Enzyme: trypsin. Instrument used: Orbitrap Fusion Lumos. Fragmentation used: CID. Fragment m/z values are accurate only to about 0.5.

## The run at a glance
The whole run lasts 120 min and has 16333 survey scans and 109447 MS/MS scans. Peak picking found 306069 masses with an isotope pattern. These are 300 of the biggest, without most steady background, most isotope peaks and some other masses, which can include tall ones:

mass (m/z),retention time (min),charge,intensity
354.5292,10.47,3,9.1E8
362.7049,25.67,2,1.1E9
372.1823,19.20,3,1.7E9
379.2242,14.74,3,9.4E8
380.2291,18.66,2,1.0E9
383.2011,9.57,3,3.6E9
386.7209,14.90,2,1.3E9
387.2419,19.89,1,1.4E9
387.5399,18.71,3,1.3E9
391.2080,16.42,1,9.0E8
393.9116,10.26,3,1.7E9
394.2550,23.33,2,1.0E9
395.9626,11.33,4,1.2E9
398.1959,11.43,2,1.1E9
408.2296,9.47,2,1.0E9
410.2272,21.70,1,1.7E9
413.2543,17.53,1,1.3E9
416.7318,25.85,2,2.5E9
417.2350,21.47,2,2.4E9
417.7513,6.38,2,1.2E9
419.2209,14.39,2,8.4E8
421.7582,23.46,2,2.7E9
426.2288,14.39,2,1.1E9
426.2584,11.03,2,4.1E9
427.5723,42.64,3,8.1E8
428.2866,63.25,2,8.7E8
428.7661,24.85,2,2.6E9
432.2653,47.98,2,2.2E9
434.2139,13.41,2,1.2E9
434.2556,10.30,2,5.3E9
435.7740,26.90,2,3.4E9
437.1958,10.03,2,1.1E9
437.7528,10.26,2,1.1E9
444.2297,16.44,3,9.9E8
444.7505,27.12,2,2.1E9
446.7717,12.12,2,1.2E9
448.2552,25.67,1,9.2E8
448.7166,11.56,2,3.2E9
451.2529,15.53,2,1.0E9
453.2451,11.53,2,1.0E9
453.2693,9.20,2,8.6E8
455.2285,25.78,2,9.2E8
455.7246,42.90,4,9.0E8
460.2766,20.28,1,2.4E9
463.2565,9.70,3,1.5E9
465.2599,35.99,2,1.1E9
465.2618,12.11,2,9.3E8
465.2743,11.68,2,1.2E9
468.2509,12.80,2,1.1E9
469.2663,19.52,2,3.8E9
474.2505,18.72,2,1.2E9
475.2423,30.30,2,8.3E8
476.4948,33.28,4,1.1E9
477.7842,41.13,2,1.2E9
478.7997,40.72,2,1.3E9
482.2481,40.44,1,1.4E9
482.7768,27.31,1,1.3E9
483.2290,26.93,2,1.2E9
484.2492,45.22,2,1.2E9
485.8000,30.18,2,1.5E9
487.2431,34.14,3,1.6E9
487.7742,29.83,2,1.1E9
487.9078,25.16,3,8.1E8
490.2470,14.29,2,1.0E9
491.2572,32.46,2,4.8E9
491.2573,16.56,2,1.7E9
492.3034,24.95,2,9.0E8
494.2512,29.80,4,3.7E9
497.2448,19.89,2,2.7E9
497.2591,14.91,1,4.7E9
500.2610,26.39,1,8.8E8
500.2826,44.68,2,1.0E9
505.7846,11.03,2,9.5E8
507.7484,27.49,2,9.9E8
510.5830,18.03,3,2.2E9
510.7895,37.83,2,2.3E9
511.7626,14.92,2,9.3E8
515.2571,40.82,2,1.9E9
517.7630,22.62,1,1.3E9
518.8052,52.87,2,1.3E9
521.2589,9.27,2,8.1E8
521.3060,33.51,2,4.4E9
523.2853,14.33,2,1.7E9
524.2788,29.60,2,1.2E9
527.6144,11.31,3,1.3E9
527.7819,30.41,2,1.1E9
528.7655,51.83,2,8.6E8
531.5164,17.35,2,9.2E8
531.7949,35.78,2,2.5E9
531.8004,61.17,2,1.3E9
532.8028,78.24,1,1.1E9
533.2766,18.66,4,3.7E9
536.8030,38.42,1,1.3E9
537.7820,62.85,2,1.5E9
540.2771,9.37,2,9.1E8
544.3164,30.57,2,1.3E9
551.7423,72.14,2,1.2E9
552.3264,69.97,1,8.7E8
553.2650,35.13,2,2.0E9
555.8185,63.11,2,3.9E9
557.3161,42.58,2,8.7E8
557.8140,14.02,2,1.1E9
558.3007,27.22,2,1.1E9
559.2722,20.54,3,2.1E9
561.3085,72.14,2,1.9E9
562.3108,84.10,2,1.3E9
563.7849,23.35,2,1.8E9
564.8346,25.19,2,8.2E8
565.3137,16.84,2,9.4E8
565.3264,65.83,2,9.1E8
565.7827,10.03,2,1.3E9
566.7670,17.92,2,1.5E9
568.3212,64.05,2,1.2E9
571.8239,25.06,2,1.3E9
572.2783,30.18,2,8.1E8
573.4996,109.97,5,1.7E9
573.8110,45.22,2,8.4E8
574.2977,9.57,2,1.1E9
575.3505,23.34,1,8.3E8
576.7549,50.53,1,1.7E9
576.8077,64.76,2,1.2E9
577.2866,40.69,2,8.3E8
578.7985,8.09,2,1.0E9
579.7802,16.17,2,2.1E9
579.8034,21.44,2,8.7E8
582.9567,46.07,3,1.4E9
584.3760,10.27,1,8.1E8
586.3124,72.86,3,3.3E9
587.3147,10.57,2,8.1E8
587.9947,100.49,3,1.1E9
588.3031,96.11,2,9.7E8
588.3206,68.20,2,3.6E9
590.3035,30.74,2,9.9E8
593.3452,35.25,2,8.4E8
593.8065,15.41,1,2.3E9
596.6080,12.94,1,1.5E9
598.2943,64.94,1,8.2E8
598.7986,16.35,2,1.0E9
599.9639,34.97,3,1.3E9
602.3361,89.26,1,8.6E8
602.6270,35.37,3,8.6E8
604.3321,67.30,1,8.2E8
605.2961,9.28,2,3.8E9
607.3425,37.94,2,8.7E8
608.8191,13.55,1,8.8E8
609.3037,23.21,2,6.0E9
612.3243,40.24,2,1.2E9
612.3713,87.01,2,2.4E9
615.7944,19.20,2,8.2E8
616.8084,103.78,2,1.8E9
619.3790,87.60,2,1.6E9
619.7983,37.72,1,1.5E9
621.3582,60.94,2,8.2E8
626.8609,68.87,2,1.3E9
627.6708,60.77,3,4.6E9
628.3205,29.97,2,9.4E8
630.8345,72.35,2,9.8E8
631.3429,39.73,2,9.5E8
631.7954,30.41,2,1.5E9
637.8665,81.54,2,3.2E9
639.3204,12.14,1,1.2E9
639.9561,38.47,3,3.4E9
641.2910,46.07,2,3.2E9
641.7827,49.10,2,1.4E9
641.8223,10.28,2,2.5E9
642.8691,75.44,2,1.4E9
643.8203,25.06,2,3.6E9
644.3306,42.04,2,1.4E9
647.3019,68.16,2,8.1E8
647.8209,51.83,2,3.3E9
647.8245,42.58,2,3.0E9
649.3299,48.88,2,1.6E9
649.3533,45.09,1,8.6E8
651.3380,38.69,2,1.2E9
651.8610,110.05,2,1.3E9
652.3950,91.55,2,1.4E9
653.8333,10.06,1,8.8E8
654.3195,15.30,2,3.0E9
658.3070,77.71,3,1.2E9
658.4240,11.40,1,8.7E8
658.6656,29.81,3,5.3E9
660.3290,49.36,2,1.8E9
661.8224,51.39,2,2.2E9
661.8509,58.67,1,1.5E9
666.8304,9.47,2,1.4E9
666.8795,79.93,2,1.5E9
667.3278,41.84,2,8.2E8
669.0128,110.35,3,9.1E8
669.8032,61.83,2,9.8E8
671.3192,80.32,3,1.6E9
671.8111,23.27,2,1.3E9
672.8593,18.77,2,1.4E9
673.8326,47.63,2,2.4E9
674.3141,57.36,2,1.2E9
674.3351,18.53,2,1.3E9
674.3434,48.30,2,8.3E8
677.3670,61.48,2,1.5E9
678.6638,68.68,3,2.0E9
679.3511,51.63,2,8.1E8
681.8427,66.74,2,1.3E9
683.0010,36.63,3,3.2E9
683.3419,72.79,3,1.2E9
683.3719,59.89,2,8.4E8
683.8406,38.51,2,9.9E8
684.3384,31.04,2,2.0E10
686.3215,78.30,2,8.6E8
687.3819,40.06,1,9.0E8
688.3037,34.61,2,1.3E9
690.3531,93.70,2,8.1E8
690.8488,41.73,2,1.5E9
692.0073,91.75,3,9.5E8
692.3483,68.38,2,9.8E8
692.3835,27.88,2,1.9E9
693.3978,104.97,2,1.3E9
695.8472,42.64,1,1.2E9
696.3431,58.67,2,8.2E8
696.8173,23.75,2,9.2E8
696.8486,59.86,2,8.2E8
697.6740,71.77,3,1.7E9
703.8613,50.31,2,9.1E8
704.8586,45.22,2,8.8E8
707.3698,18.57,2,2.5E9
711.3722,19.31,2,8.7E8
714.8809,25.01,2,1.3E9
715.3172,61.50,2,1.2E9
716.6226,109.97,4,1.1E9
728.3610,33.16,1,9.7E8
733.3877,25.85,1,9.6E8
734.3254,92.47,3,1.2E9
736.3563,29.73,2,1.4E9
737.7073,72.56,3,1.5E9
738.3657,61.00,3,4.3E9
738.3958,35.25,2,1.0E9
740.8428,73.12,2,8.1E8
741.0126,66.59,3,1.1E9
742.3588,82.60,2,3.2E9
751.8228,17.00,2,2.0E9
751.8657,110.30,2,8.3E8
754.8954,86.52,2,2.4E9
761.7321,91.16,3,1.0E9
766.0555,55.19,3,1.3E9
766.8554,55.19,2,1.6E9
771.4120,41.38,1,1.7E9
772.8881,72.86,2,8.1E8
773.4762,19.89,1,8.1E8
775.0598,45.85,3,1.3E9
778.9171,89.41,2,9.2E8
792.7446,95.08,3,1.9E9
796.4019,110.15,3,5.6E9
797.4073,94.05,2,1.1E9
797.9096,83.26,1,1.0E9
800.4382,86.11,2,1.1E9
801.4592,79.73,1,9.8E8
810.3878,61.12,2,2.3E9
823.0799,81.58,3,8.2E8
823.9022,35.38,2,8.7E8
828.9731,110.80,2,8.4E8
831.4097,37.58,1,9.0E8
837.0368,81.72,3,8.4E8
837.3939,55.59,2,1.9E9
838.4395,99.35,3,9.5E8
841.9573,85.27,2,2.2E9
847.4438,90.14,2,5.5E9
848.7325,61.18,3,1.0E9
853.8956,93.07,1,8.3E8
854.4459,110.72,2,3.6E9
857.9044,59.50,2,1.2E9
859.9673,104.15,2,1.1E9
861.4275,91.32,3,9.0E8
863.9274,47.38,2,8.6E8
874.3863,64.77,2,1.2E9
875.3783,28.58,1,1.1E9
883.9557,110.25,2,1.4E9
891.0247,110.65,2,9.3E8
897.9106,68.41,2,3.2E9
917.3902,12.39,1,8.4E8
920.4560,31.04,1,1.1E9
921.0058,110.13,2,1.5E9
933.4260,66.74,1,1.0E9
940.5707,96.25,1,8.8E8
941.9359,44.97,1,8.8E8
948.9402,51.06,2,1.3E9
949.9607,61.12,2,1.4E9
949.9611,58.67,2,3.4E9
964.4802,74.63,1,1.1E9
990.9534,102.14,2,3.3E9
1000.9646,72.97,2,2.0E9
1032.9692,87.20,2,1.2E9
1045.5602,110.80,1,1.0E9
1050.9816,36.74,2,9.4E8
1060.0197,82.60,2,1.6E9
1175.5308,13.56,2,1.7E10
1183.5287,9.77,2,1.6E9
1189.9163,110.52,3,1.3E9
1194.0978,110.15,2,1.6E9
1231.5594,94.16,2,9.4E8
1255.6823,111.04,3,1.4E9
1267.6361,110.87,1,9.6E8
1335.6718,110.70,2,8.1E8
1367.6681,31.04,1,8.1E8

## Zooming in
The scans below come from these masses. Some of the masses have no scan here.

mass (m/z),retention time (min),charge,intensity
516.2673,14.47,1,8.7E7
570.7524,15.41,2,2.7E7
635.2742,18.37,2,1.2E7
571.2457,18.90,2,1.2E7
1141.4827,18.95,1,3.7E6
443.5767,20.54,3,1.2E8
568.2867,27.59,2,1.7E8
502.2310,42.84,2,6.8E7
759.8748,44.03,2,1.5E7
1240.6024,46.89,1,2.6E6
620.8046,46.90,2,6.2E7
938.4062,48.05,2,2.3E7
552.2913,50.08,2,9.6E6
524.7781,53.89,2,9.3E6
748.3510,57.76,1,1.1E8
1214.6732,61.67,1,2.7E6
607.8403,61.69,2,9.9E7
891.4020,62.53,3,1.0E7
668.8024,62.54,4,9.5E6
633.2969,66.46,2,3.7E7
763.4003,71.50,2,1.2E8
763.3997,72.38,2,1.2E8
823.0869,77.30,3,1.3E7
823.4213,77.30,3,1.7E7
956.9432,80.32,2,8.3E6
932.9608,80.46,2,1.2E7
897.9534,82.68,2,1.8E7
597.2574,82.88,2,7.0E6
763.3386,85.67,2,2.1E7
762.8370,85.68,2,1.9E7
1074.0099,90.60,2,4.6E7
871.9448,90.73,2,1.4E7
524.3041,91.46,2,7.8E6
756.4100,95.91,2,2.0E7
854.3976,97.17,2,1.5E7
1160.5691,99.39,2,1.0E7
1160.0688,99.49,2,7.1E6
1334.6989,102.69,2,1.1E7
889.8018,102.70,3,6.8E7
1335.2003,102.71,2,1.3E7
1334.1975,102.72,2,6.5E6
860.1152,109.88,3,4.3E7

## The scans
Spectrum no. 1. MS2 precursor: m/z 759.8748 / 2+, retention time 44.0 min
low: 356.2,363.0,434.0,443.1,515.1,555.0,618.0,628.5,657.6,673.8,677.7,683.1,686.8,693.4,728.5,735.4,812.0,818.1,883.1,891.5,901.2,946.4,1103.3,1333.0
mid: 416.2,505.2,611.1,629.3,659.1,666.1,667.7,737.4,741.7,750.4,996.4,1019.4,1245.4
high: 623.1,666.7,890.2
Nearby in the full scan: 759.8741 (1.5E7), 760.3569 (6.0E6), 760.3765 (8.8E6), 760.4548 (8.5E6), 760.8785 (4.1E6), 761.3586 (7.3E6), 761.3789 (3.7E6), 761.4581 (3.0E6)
Candidate peptides: {"SVSPEEPDYVLQR": 0.99}
Peak labels:
- 623.1: y10²⁺
- 666.7: y11²⁺
- 890.2: y7
- 750.4: prec-H2O²⁺
- 629.3: b6
- 1019.4: y8
- 1245.4: y10
- 611.1: b6-H2O
- 416.2: y3
- 1103.3: b10
- 515.1: y4

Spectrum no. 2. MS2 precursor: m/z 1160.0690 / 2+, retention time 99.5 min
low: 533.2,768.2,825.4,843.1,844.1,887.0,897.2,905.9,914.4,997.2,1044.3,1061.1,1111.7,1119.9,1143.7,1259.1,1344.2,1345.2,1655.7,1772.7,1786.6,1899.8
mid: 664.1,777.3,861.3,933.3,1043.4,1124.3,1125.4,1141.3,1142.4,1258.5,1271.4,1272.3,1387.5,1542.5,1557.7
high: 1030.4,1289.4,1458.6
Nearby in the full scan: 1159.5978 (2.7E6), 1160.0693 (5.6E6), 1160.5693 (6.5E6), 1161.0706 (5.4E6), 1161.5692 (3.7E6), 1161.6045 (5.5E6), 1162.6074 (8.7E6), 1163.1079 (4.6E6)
Candidate peptides: {"TNTTESQVAEVEPGVLMLNMR": 0.99}
Peak labels:
- 1030.4: y9
- 1289.4: b12
- 1458.6: y13
- 1387.5: y12
- 777.3: y6
- 1258.5: y11
- 1142.4: y10-NH3 or b11-H2O
- 1272.3: b12-NH3
- 1271.4: b12-H2O
- 933.3: y8
- 664.1: y5
- 1141.3: y10-H2O
- 861.3: b8
- 1542.5: b15
- 1557.7: y14
- 844.1: b8-NH3
- 1655.7: b16
- 1786.6: b17
- 533.2: y4
- 1772.7: y16
- 914.4: b9-H2O
- 1899.8: b18
- 887.0: y16²⁺

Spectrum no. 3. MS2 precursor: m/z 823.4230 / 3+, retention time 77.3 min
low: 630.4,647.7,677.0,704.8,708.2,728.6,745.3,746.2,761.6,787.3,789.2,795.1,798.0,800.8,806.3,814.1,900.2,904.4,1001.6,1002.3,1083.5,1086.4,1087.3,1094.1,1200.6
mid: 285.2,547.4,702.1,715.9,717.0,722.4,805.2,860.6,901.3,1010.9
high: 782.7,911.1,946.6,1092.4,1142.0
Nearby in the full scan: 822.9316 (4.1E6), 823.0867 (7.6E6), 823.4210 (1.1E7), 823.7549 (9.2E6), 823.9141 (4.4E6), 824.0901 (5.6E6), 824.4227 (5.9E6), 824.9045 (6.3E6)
Candidate peptides: {"NAVYQATGVGVNEAPVNPHNLFR isolated at M+1": 0.90}
Peak labels:
- 1092.4: y20²⁺
- 782.7: y14²⁺
- 946.6: y18²⁺
- 911.1: y17²⁺
- 1142.0: y21²⁺
- 1010.9: y19²⁺
- 860.6: y16²⁺
- 805.2: b8
- 547.4: y9²⁺
- 285.2: b3
- 806.3: b8+i
- 904.4: b9
- 787.3: b8-H2O
- 1001.6: y19-H2O²⁺
- 630.4: b6-NH3

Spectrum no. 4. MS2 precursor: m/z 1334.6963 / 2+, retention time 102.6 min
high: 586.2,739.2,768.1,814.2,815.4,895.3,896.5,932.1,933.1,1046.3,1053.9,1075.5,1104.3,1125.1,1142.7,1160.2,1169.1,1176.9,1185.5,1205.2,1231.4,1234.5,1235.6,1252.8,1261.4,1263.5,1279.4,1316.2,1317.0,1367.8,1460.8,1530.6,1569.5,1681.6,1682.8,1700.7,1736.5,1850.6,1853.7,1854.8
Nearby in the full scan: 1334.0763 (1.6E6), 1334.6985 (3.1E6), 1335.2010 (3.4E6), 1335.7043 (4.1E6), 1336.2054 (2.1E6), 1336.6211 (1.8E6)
Candidate peptides: {"REEAPAIQ[Deamidated]NQAASTTLGDIDALAALK": 0.30, "REEAPAIQNQ[Deamidated]AASTTLGDIDALAALK": 0.10, "REEAPAIQN[Deamidated]QAASTTLGDIDALAALK": 0.10}
The site of the modification is ambiguous.
Peak labels (top candidate):
- 1854.8: b18
- 1682.8: b16
- 586.2: y6
- 1530.6: y16
- 814.2: y8
- 739.2: a7
- 1205.2: b24²⁺
- 1569.5: b15
- 1263.5: b12-NH3
- 1125.1: b22-H2O²⁺
- 1367.8: b13

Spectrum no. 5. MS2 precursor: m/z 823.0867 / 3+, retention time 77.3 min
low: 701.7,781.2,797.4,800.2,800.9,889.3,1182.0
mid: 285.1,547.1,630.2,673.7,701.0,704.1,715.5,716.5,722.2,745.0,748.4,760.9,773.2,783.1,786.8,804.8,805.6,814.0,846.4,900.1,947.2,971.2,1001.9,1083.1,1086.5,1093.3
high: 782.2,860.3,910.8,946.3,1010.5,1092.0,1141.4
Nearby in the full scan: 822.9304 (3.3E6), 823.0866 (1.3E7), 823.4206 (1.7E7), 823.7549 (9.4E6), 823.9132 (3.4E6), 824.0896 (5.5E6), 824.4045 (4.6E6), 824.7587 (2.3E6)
Candidate peptides: {"NAVYQATGVGVNEAPVNPHNLFR": 0.99}
Peak labels:
- 1092.0: y20²⁺
- 1141.4: y21²⁺
- 910.8: y17²⁺
- 782.2: y14²⁺
- 946.3: y18²⁺
- 1010.5: y19²⁺
- 860.3: y16²⁺
- 1093.3: y9
- 547.1: y9²⁺
- 1001.9: y19-NH3²⁺ or y19-H2O²⁺
- 748.4: b7
- 285.1: b3
- 1083.1: y20-H2O²⁺
- 630.2: b6-NH3
- 704.1: y12²⁺

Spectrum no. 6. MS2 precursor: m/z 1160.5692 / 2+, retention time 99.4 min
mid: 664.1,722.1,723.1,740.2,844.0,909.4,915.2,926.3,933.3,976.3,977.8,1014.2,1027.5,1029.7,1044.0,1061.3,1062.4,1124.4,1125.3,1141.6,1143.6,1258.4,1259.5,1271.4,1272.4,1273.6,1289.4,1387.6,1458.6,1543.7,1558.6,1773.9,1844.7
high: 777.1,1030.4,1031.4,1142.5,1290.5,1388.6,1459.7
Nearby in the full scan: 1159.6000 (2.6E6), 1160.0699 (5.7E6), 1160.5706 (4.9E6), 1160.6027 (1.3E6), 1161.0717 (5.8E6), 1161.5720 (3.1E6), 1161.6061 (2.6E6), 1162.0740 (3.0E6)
Candidate peptides: {"TNTTESQVAEVEPGVLMLNMR isolated at M+1": 0.55, "TN[Deamidated]TTESQVAEVEPGVLMLNMR": 0.20, "TNTTESQ[Deamidated]VAEVEPGVLMLNMR": 0.15}
Either deamidation, or the instrument picked a heavier isotope.
Peak labels (top candidate):
- 1030.4: y9
- 1142.5: y10-NH3 or b11-H2O
- 777.1: y6
- 1272.4: b12-NH3
- 1458.6: y13
- 1258.4: y11
- 1289.4: b12
- 1387.6: y12
- 933.3: y8
- 1271.4: b12-H2O
- 1061.3: b10
- 1273.6: b12-NH3+i
- 664.1: y5
- 915.2: b9-NH3
- 1062.4: b10+i

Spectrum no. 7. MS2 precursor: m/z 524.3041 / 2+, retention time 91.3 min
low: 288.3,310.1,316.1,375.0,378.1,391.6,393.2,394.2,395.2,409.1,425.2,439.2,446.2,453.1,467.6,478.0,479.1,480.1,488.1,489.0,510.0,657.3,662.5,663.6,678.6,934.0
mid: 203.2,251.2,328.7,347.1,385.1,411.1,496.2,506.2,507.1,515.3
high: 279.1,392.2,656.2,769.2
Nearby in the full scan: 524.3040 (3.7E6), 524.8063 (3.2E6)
Candidate peptides: {"FMIPIASLR": 0.99}
Peak labels:
- 656.2: y6
- 279.1: b2
- 392.2: b3
- 769.2: y7
- 385.1: y7²⁺
- 251.2: a2
- 515.3: prec-H2O²⁺
- 328.7: y6²⁺
- 657.3: y6+i
- 393.2: b3+i

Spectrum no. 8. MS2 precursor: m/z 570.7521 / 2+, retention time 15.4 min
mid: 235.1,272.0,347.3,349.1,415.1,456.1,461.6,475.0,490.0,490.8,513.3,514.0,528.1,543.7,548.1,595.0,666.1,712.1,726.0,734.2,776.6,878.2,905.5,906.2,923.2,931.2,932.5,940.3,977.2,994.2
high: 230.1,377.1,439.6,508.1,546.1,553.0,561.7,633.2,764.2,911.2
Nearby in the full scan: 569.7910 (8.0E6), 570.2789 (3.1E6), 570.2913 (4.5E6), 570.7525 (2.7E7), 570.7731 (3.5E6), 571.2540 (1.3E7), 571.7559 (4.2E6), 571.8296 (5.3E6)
Candidate peptides: {"DNFMSAQEAK": 0.99}
Peak labels:
- 633.2: y6
- 561.7: prec-H2O²⁺
- 764.2: y7
- 911.2: y8
- 377.1: b3
- 508.1: b4
- 230.1: b2
- 546.1: y5
- 475.0: y4
- 906.2: b8-NH3
- 456.1: y8²⁺
- 923.2: b8
- 994.2: b9
- 347.3: y3
- 490.8: b4-NH3
- 666.1: b6
- 595.0: b5
- 349.1: a3
- 513.3: y9²⁺
- 528.1: y5-H2O
- 977.2: b9-NH3
- 490.0: b4-H2O

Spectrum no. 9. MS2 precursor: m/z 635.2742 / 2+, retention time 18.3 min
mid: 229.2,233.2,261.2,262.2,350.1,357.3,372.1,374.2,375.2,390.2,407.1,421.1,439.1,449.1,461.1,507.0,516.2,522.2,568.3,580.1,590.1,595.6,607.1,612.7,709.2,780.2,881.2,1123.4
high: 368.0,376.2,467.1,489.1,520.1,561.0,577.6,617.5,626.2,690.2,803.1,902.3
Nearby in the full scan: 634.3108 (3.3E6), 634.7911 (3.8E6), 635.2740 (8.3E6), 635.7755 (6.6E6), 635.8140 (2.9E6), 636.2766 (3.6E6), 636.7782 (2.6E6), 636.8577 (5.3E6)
Candidate peptides: {"DDHVIEAC[Nethylmaleimide]DK": 0.99}
Peak labels:
- 803.1: y6
- 520.1: y8²⁺
- 626.2: prec-H2O²⁺
- 902.3: y7
- 368.0: b3
- 467.1: b4
- 690.2: y5
- 577.6: y9²⁺
- 561.0: y4
- 350.1: b3-H2O
- 580.1: b5
- 1123.4: b9
- 709.2: b6
- 780.2: b7
- 449.1: b4-H2O
- 439.1: a4

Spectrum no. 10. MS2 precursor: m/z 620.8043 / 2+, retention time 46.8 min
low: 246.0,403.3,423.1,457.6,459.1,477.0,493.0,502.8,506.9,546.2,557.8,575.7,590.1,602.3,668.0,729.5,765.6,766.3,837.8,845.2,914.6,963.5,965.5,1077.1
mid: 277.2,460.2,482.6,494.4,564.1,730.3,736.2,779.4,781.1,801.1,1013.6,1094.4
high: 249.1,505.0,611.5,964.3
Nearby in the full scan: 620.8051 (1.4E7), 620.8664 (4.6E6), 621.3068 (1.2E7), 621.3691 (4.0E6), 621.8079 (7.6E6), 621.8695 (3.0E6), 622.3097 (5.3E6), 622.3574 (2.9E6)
Candidate peptides: {"YIC[Nethylmaleimide]IYGGAQK": 0.98}
Peak labels:
- 964.3: y8
- 249.1: a2
- 611.5: prec-H2O²⁺
- 505.0: b3
- 460.2: y5
- 736.2: y7
- 482.6: y8²⁺
- 277.2: b2
- 1094.4: b9
- 781.1: b5
- 590.1: a4
- 403.3: y4
- 477.0: a3

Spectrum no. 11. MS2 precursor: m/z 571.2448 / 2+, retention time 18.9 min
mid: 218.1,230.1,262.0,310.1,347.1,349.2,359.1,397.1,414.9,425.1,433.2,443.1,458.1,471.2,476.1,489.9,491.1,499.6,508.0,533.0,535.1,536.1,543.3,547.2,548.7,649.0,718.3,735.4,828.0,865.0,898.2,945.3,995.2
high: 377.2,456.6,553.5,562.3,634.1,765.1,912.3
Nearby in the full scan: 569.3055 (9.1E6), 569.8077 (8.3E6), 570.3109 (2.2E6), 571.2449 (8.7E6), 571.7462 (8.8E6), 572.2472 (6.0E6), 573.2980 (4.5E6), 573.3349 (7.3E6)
Against scan 8, the neutral mass is about 0.99 Da heavier. Recurring here: that scan's b2, b3, b4 and y3.
Candidate peptides: {"DNFMSAQ[Deamidated]EAK": 0.98}
Peak labels:
- 634.1: y6
- 765.1: y7
- 562.3: prec-H2O²⁺
- 912.3: y8
- 377.2: b3
- 456.6: y8²⁺
- 508.0: b4
- 230.1: b2
- 547.2: y5
- 476.1: y4
- 995.2: b9
- 359.1: b3-H2O
- 347.1: y3
- 218.1: y2
- 458.1: y4-H2O

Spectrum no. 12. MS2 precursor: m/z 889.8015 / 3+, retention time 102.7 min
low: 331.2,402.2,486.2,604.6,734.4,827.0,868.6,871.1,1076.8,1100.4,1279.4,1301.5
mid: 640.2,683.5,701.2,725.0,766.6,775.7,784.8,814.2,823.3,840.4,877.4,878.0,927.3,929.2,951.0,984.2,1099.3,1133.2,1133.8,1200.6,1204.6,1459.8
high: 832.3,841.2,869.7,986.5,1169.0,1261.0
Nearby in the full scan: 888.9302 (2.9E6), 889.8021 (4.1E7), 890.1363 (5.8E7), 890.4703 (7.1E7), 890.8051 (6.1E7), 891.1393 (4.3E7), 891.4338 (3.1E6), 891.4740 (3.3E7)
Candidate peptides: {"REEAPAIQNQAASTTLGDIDALAALK": 0.99}
Peak labels:
- 986.5: y10
- 841.2: b16²⁺
- 832.3: b16-H2O²⁺
- 1169.0: b23²⁺
- 869.7: b17²⁺
- 1261.0: b25²⁺
- 929.2: y9
- 784.8: b15²⁺
- 1099.3: y11
- 877.4: b8-H2O
- 640.2: b12²⁺
- 1133.2: b22²⁺
- 775.7: b15-H2O²⁺
- 725.0: b14-H2O²⁺
- 683.5: b13²⁺
- 1200.6: y12
- 701.2: y7
- 984.2: b19²⁺
- 1204.6: b24²⁺
- 927.3: b18²⁺
- 814.2: y8
- 1459.8: y15
- 951.0: y19²⁺
- 402.2: y4
- 486.2: b4
- 331.2: y3
- 1100.4: y11+i
- 734.4: b14²⁺
- 1279.4: b12
- 604.6: b11²⁺
- 1301.5: y13
- 1076.8: b21²⁺

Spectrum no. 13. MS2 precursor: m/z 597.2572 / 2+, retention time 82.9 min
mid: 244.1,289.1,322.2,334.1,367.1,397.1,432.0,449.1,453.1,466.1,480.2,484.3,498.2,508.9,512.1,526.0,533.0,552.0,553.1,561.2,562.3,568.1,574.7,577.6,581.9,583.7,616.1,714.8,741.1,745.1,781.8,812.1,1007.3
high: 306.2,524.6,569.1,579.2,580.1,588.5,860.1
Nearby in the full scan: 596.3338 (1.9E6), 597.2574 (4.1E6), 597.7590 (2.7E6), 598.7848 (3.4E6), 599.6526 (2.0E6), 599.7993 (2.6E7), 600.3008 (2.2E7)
Candidate peptides: {"WFDEYMFR": 0.99}
Peak labels:
- 860.1: y6
- 588.5: prec-H2O²⁺
- 306.2: a2
- 334.1: b2
- 616.1: y4
- 453.1: y3
- 745.1: y5
- 1007.3: y7
- 741.1: b5
- 322.2: y2
- 449.1: b3
- 432.0: b3-NH3

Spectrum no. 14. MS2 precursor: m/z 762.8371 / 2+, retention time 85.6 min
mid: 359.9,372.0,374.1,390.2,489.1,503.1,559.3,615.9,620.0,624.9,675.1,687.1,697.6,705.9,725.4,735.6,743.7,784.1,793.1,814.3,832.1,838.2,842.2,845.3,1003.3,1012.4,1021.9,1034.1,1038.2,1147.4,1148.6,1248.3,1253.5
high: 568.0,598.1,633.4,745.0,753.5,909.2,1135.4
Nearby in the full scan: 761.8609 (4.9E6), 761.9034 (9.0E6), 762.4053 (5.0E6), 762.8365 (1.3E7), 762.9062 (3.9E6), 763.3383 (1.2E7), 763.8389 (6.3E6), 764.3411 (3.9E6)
Candidate peptides: {"EEMPEFSWNDLK": 0.95}
Peak labels:
- 568.0: y9²⁺
- 1135.4: y9
- 633.4: y10²⁺
- 745.0: b6-H2O
- 753.5: prec-H2O²⁺
- 909.2: y7
- 598.1: b5-H2O
- 675.1: y5
- 559.3: y9-H2O²⁺
- 615.9: b5
- 489.1: y4
- 390.2: b3
- 372.0: b3-H2O
- 832.1: b7-H2O
- 1038.2: y8

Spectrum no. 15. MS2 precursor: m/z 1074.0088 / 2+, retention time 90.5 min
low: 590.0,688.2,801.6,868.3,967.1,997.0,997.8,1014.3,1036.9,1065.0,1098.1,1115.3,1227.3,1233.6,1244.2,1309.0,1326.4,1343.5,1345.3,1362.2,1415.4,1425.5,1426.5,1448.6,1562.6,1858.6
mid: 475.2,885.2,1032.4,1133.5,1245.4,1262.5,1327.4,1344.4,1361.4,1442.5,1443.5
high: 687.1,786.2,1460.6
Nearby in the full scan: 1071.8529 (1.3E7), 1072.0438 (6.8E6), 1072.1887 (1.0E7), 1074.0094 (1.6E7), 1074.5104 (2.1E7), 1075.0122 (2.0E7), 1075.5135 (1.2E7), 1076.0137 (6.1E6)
Candidate peptides: {"VNADANNWETFVVPDSVGGR": 0.99}
Peak labels:
- 687.1: y7
- 1460.6: b13
- 786.2: y8
- 1361.4: b12
- 1443.5: b13-NH3
- 1262.5: y12
- 885.2: b8
- 1344.4: b12-NH3
- 475.2: y5
- 1032.4: y10
- 1133.5: y11
- 1442.5: b13-H2O
- 1343.5: b12-H2O
- 1448.6: y13
- 868.3: b8-NH3
- 1562.6: y14
- 1858.6: b17
- 688.2: y7+i
- 1014.3: b9
- 1115.3: b10
- 1345.3: b12-NH3+i

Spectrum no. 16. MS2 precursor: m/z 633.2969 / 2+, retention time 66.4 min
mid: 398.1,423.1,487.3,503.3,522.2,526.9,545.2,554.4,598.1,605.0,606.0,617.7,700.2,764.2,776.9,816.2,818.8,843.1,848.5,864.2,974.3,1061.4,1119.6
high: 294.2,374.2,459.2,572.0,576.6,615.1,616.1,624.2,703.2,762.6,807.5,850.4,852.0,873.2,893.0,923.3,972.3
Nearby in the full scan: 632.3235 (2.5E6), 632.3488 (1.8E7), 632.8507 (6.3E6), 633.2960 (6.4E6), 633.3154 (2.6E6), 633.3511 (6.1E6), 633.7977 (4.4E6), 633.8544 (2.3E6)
Candidate peptides: {"FGSTGLMYDFK": 0.99}
Peak labels:
- 873.2: y7
- 703.2: y5
- 624.2: prec-H2O²⁺
- 972.3: b9
- 572.0: y4
- 545.2: b6-H2O
- 1061.4: y9
- 974.3: y8
- 816.2: y6

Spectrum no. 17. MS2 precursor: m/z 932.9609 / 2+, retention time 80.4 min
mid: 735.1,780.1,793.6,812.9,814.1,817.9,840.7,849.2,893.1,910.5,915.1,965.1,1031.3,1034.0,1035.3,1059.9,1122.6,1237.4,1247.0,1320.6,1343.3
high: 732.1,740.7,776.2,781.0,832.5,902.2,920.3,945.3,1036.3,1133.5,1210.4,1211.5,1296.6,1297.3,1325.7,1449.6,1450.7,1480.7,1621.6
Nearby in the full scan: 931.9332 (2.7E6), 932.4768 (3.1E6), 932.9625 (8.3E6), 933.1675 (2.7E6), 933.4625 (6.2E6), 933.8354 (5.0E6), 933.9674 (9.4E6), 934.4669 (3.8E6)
Candidate peptides: {"LAEAPSYGMPINVYDPK": 0.99}
Peak labels:
- 740.7: y13²⁺
- 1480.7: y13
- 945.3: y8
- 1133.5: y10
- 1621.6: b15
- 776.2: y14²⁺
- 1325.7: b13-H2O
- 920.3: b9
- 902.2: b9-H2O
- 1296.6: y11
- 735.1: y6

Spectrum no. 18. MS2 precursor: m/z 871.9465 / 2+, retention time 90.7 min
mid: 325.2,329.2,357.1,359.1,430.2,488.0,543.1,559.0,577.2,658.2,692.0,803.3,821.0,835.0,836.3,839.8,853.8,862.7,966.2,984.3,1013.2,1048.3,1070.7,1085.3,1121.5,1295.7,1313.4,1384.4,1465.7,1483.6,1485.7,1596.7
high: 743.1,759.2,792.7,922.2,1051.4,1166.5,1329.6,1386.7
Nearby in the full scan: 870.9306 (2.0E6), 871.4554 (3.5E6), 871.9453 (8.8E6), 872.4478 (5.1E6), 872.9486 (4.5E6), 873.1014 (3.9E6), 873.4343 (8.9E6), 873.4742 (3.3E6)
Candidate peptides: {"ASVVGYDEYTDLAVLK": 0.99}
Peak labels:
- 1386.7: y12
- 1166.5: y10
- 743.1: y13²⁺
- 1329.6: y11
- 922.2: y8
- 759.2: y7
- 1051.4: y9
- 792.7: y14²⁺
- 658.2: y6
- 1485.7: y13
- 1483.6: b14
- 862.7: prec-H2O²⁺
- 559.0: b6-H2O
- 984.3: b9
- 359.1: y3
- 1384.4: b13
- 1465.7: b14-H2O
- 1596.7: b15
- 357.1: b4
- 543.1: y5
- 1313.4: b12
- 1085.3: b10
- 430.2: y4
- 329.2: a4
- 692.0: b7
- 803.3: b8-H2O
- 577.2: b6
- 836.3: y15²⁺
- 966.2: b9-H2O

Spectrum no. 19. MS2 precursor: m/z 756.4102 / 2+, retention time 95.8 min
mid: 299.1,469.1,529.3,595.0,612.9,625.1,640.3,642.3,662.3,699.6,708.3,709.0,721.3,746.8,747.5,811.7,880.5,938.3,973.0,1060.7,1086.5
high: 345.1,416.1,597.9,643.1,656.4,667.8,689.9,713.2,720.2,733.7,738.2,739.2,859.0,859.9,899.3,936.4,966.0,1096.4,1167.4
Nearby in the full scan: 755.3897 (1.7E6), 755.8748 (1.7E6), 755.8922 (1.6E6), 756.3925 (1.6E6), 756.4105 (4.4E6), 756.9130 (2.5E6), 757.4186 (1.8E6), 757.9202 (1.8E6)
Candidate peptides: {"LGC[Nethylmaleimide]TLGEALLAPTK": 0.99}
Peak labels:
- 899.3: y9
- 1096.4: b10
- 416.1: y4
- 1167.4: b11
- 345.1: y3
- 713.2: y7
- 662.3: y12-H2O²⁺
- 642.3: y6
- 699.6: y13²⁺
- 529.3: y5

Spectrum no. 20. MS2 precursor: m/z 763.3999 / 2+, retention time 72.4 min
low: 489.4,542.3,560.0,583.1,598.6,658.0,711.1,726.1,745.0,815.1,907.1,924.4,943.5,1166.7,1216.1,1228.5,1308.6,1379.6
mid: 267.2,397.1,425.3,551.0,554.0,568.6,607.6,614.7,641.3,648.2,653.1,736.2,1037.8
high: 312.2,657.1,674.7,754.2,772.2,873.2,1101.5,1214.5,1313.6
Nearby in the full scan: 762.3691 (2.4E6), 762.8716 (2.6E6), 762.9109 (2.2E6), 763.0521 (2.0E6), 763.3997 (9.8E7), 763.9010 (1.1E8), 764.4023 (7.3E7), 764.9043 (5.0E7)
Candidate peptides: {"VLVLC[Nethylmaleimide]TPDAEAAAK": 0.99}
Peak labels:
- 1101.5: y10
- 1214.5: y11
- 772.2: y8
- 873.2: y9
- 657.1: y12²⁺
- 754.2: prec-H2O²⁺
- 312.2: b3
- 1313.6: y12
- 653.1: b5
- 648.2: y12-H2O²⁺
- 425.3: b4
- 607.6: y11²⁺
- 397.1: a4
- 1308.6: b12
- 1379.6: b13
- 489.4: y5
- 1166.7: b10

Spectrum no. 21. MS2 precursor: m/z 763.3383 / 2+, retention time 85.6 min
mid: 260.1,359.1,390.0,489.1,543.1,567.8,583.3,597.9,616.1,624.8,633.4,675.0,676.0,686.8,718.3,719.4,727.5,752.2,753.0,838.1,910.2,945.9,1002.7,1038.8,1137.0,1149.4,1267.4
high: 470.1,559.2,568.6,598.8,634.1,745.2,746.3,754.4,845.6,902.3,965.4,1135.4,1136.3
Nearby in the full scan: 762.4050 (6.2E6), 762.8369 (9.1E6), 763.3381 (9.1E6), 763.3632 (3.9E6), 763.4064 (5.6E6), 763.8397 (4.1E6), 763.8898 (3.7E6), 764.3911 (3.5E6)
Candidate peptides: {"EEMPEFSWNDLK isolated at M+1": 0.99}
Peak labels:
- 568.6: y9²⁺
- 745.2: b6-H2O or y6-NH3
- 634.1: y10²⁺
- 1135.4: y9
- 489.1: y4
- 597.9: b5-H2O
- 675.0: y5
- 624.8: y10-H2O²⁺
- 260.1: y2
- 616.1: b5
- 390.0: b3

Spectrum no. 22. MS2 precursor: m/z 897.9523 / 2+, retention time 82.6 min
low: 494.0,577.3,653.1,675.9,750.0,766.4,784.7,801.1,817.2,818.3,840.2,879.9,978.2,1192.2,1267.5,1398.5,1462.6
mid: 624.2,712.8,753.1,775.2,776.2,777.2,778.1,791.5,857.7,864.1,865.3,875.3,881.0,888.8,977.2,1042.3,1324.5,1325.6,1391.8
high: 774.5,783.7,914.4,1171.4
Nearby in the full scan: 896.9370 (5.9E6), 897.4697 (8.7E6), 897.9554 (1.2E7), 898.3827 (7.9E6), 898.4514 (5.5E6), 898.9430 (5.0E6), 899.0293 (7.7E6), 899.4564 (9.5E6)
Candidate peptides: {"DLPANIEQPDANIAWK": 0.99}
Peak labels:
- 783.7: y14²⁺
- 914.4: y8
- 1171.4: y10
- 1042.3: y9
- 775.2: y14-H2O²⁺ or y14-NH3²⁺
- 1391.8: b13
- 624.2: b6
- 753.1: b7
- 888.8: prec-H2O²⁺
- 840.2: y15²⁺
- 1462.6: b14
- 817.2: y7
- 1267.5: y11-NH3
- 1398.5: y12
- 494.0: b5-NH3

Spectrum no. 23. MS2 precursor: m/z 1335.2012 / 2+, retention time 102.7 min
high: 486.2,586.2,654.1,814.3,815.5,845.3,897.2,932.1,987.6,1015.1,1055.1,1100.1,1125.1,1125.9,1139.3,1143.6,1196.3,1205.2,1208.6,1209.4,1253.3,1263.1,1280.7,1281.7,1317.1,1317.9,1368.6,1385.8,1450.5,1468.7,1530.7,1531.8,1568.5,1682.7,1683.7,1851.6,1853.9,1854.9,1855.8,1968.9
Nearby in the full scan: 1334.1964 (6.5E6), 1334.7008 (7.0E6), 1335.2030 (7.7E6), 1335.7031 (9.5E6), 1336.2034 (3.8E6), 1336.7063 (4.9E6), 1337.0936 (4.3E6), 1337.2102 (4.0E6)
Candidate peptides: {"REEAPAIQN[Deamidated]QAASTTLGDIDALAALK isolated at M+1": 0.35, "REEAPAIQNQ[Deamidated]AASTTLGDIDALAALK isolated at M+1": 0.20, "REEAPAIQ[Deamidated]NQAASTTLGDIDALAALK isolated at M+1": 0.15}
Peak labels (top candidate):
- 586.2: y6
- 1854.9: b18
- 1682.7: b16
- 814.3: y8
- 1280.7: b12
- 1281.7: b12+i
- 1205.2: b24²⁺
- 1530.7: y16
- 1450.5: b14-H2O
- 486.2: b4
- 1468.7: b14
- 1683.7: b16+i
- 654.1: b6

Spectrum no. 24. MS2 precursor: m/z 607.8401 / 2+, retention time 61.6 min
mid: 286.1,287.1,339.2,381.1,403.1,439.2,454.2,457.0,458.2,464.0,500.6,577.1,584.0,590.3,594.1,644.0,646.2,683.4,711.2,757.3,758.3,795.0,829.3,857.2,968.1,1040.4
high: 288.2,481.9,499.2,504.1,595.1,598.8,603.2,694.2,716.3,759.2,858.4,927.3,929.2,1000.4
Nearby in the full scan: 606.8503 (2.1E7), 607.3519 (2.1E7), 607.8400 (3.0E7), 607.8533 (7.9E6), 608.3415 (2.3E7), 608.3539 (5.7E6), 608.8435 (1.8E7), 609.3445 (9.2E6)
Candidate peptides: {"VDGNLIVTDLR": 0.99}
Peak labels:
- 716.3: y6
- 288.2: y2
- 504.1: y4
- 598.8: prec-H2O²⁺
- 927.3: b9
- 499.2: b5
- 603.2: y5
- 595.1: b6-NH3
- 694.2: b7-NH3
- 1000.4: y9
- 829.3: y7
- 711.2: b7
- 500.6: y9²⁺
- 594.1: b6-H2O
- 403.1: y3
- 1040.4: b10

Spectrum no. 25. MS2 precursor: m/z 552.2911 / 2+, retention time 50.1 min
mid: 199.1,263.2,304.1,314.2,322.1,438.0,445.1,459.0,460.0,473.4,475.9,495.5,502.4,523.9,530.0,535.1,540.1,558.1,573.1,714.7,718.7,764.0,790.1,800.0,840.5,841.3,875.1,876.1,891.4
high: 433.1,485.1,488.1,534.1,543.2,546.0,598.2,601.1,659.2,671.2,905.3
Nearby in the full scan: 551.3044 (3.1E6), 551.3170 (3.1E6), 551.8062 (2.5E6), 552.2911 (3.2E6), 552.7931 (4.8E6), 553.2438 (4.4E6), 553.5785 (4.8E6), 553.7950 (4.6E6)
Candidate peptides: {"VVDMLLEQ[Deamidated]R": 0.99}
Peak labels:
- 905.3: y7
- 433.1: y3
- 543.2: prec-H2O²⁺
- 671.2: b6
- 546.0: y4
- 659.2: y5
- 540.1: b5-H2O
- 558.1: b5
- 445.1: b4
- 304.1: y2

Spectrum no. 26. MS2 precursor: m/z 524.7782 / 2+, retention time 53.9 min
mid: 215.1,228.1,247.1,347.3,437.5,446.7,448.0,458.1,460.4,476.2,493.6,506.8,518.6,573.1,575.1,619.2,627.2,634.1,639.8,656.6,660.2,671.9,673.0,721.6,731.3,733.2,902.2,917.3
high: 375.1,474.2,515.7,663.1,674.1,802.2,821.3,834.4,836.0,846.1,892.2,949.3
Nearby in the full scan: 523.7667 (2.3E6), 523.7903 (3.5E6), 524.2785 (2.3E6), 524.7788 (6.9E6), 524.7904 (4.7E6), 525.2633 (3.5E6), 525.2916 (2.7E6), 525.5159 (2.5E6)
Candidate peptides: {"VGAFTVVC[Nethylmaleimide]K": 0.99}
Peak labels:
- 515.7: prec-H2O²⁺
- 674.1: y5
- 821.3: y6
- 892.2: y7
- 949.3: y8
- 375.1: b4 or y2
- 474.2: y3
- 573.1: y4
- 902.2: b8
- 458.1: b5-H2O
- 575.1: b6
- 228.1: b3
- 448.0: a5
- 476.2: b5
- 446.7: y7²⁺

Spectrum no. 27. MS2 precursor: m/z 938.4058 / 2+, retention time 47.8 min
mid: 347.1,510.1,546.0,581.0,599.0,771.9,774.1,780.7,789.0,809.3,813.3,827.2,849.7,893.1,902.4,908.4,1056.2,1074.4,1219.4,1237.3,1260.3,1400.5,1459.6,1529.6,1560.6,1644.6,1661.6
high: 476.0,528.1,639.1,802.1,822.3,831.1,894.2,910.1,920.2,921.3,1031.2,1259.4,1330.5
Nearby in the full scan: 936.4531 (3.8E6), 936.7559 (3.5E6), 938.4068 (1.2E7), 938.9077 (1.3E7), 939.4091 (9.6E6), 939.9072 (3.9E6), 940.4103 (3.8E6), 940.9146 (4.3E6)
Candidate peptides: {"TITTEAC[Nethylmaleimide]TQYYEDGR": 0.99}
Peak labels:
- 1330.5: y10
- 831.1: y13²⁺
- 1259.4: y9
- 802.1: y6
- 639.1: y5
- 1031.2: y8
- 822.3: y13-H2O²⁺
- 476.0: y4
- 528.1: b5-H2O
- 1056.2: b9-H2O
- 1529.6: b12
- 1459.6: y11
- 1237.3: b10
- 599.0: b6-H2O
- 1560.6: y12
- 546.0: b5
- 1400.5: b11
- 1074.4: b9
- 1661.6: y13
- 1219.4: b10-H2O
- 347.1: y3
- 827.2: b7-H2O
- 780.7: y12²⁺
- 1644.6: b13
- 771.9: y12-H2O²⁺
- 1260.3: y9+i

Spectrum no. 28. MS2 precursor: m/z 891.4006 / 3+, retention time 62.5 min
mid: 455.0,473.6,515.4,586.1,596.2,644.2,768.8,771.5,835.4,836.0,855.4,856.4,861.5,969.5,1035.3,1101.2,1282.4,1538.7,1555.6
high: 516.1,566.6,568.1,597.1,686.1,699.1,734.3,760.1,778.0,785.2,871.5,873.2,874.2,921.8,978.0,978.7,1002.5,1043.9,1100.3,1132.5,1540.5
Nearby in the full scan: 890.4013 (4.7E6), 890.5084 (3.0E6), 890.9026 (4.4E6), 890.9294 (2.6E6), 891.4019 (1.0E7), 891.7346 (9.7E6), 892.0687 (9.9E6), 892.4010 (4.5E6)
Candidate peptides: {"EDDLLMITADHGNDPSYVGTDHTR": 0.90}
Peak labels:
- 1043.9: y19²⁺
- 778.0: y14²⁺
- 566.6: y10²⁺
- 921.8: y17²⁺
- 1100.3: y20²⁺
- 686.1: y6
- 978.7: y18²⁺
- 699.1: b6-H2O
- 785.2: y7
- 1132.5: y10
- 568.1: b5-H2O
- 1540.5: b14
- 871.5: y16²⁺
- 586.1: b5
- 836.0: y15²⁺
- 969.5: y18-H2O²⁺
- 455.0: b4-H2O
- 1555.6: y14
- 473.6: y13³⁺
- 1035.3: y9

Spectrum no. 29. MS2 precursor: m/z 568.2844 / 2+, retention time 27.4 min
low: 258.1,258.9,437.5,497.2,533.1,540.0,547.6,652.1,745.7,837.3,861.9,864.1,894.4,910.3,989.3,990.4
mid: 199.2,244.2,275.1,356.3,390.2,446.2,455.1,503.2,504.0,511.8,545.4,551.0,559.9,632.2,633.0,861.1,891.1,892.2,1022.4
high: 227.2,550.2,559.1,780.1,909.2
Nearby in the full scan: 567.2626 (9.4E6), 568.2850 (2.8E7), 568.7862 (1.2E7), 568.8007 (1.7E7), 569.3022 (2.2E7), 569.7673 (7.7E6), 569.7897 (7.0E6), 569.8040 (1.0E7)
Candidate peptides: {"LLEFENDQK": 0.99}
Peak labels:
- 909.2: y7
- 780.1: y6
- 559.1: prec-H2O²⁺
- 227.2: b2
- 199.2: a2
- 892.2: y7-NH3
- 861.1: b7
- 356.3: b3
- 633.0: y5
- 504.0: y4
- 455.1: y7²⁺
- 632.2: b5
- 446.2: y7-H2O²⁺
- 511.8: y8²⁺
- 275.1: y2
- 891.1: y7-H2O
- 1022.4: y8
- 503.2: b4
- 390.2: y3
- 258.1: y2-NH3
- 910.3: y7+i
- 989.3: b8

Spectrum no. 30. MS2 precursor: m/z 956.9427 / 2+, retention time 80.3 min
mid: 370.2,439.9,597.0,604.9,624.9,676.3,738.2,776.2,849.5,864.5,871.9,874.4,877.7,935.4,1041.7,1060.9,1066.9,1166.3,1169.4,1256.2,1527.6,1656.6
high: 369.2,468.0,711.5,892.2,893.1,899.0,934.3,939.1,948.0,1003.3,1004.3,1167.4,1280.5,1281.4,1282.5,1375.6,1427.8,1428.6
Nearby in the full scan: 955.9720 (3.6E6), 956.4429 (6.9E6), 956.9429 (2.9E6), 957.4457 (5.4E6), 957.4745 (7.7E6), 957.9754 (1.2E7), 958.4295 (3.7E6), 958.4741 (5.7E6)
Candidate peptides: not identified

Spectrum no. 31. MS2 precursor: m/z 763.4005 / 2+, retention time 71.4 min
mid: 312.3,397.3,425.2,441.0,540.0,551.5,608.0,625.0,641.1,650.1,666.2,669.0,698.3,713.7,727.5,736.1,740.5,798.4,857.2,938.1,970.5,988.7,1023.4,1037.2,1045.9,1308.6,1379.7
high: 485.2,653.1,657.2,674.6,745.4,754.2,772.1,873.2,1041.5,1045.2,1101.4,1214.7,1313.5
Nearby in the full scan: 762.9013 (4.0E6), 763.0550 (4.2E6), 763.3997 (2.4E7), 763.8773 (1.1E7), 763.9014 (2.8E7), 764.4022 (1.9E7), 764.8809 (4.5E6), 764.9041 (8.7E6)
The same precursor as scan 20. Shared peaks include that scan's b13, y8, y9, y10, y11, y11²⁺, y12 and y12²⁺.
Candidate peptides: {"VLVLC[Nethylmaleimide]TPDAEAAAK": 0.99}
Peak labels:
- 1101.4: y10
- 873.2: y9
- 772.1: y8
- 657.2: y12²⁺
- 1214.7: y11
- 653.1: b5
- 1313.5: y12
- 736.1: b6-H2O
- 312.3: b3
- 397.3: a4
- 608.0: y11²⁺
- 1379.7: b13
- 425.2: b4
- 1308.6: b12
- 713.7: y13²⁺
- 551.5: y10²⁺
- 1037.2: b9

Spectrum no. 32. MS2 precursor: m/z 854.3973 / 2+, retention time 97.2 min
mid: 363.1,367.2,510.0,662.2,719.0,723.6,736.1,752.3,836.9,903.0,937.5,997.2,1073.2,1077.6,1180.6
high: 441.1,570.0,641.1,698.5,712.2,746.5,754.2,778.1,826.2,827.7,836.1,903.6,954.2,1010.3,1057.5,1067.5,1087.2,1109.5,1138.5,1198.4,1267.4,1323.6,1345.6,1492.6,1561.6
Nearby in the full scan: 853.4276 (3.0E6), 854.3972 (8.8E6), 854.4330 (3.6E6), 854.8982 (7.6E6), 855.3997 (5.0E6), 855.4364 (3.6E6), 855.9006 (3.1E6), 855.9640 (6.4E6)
Candidate peptides: {"SQFFMLQNAAEYMK": 0.99}
Peak labels:
- 1067.5: y9
- 954.2: y8
- 826.2: y7
- 641.1: y5 or b5
- 1198.4: y10
- 441.1: y3
- 1267.4: b11
- 1561.6: b13
- 754.2: b6
- 746.5: y12²⁺
- 1345.6: y11
- 570.0: y4
- 712.2: y6
- 1138.5: b10
- 1492.6: y12
- 510.0: b4
- 363.1: b3
- 736.1: b6-H2O

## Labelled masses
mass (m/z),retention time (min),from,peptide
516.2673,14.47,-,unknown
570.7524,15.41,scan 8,DNFMSAQEAK
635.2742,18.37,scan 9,DDHVIEAC[Nethylmaleimide]DK
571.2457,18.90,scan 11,DNFMSAQ[Deamidated]EAK
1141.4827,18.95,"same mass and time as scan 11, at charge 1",DNFMSAQ[Deamidated]EAK
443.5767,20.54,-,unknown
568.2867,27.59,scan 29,LLEFENDQK
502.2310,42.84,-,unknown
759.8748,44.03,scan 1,SVSPEEPDYVLQR
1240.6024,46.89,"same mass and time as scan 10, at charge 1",YIC[Nethylmaleimide]IYGGAQK
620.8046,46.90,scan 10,YIC[Nethylmaleimide]IYGGAQK
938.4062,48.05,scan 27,TITTEAC[Nethylmaleimide]TQYYEDGR
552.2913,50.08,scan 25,VVDMLLEQ[Deamidated]R
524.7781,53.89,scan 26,VGAFTVVC[Nethylmaleimide]K
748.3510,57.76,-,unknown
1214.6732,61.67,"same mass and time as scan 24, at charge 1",VDGNLIVTDLR
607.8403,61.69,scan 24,VDGNLIVTDLR
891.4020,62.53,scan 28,EDDLLMITADHGNDPSYVGTDHTR
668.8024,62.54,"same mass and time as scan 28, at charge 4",EDDLLMITADHGNDPSYVGTDHTR
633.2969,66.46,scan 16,FGSTGLMYDFK
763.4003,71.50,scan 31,VLVLC[Nethylmaleimide]TPDAEAAAK
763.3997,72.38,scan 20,VLVLC[Nethylmaleimide]TPDAEAAAK
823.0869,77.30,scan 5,NAVYQATGVGVNEAPVNPHNLFR
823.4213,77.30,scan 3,NAVYQATGVGVNEAPVNPHNLFR isolated at M+1
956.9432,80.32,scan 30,unknown
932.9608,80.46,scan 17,LAEAPSYGMPINVYDPK
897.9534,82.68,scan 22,DLPANIEQPDANIAWK
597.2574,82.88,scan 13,WFDEYMFR
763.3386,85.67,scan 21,EEMPEFSWNDLK isolated at M+1
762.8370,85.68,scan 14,EEMPEFSWNDLK
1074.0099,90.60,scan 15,VNADANNWETFVVPDSVGGR
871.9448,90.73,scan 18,ASVVGYDEYTDLAVLK
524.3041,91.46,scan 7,FMIPIASLR
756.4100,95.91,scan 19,LGC[Nethylmaleimide]TLGEALLAPTK
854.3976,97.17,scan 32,SQFFMLQNAAEYMK
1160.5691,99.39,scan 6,TNTTESQVAEVEPGVLMLNMR isolated at M+1 (uncertain)
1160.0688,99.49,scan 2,TNTTESQVAEVEPGVLMLNMR
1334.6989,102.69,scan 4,REEAPAIQ[Deamidated]NQAASTTLGDIDALAALK (only a guess)
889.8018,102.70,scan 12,REEAPAIQNQAASTTLGDIDALAALK
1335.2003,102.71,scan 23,REEAPAIQN[Deamidated]QAASTTLGDIDALAALK isolated at M+1 (only a guess)
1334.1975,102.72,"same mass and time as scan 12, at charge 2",REEAPAIQNQAASTTLGDIDALAALK
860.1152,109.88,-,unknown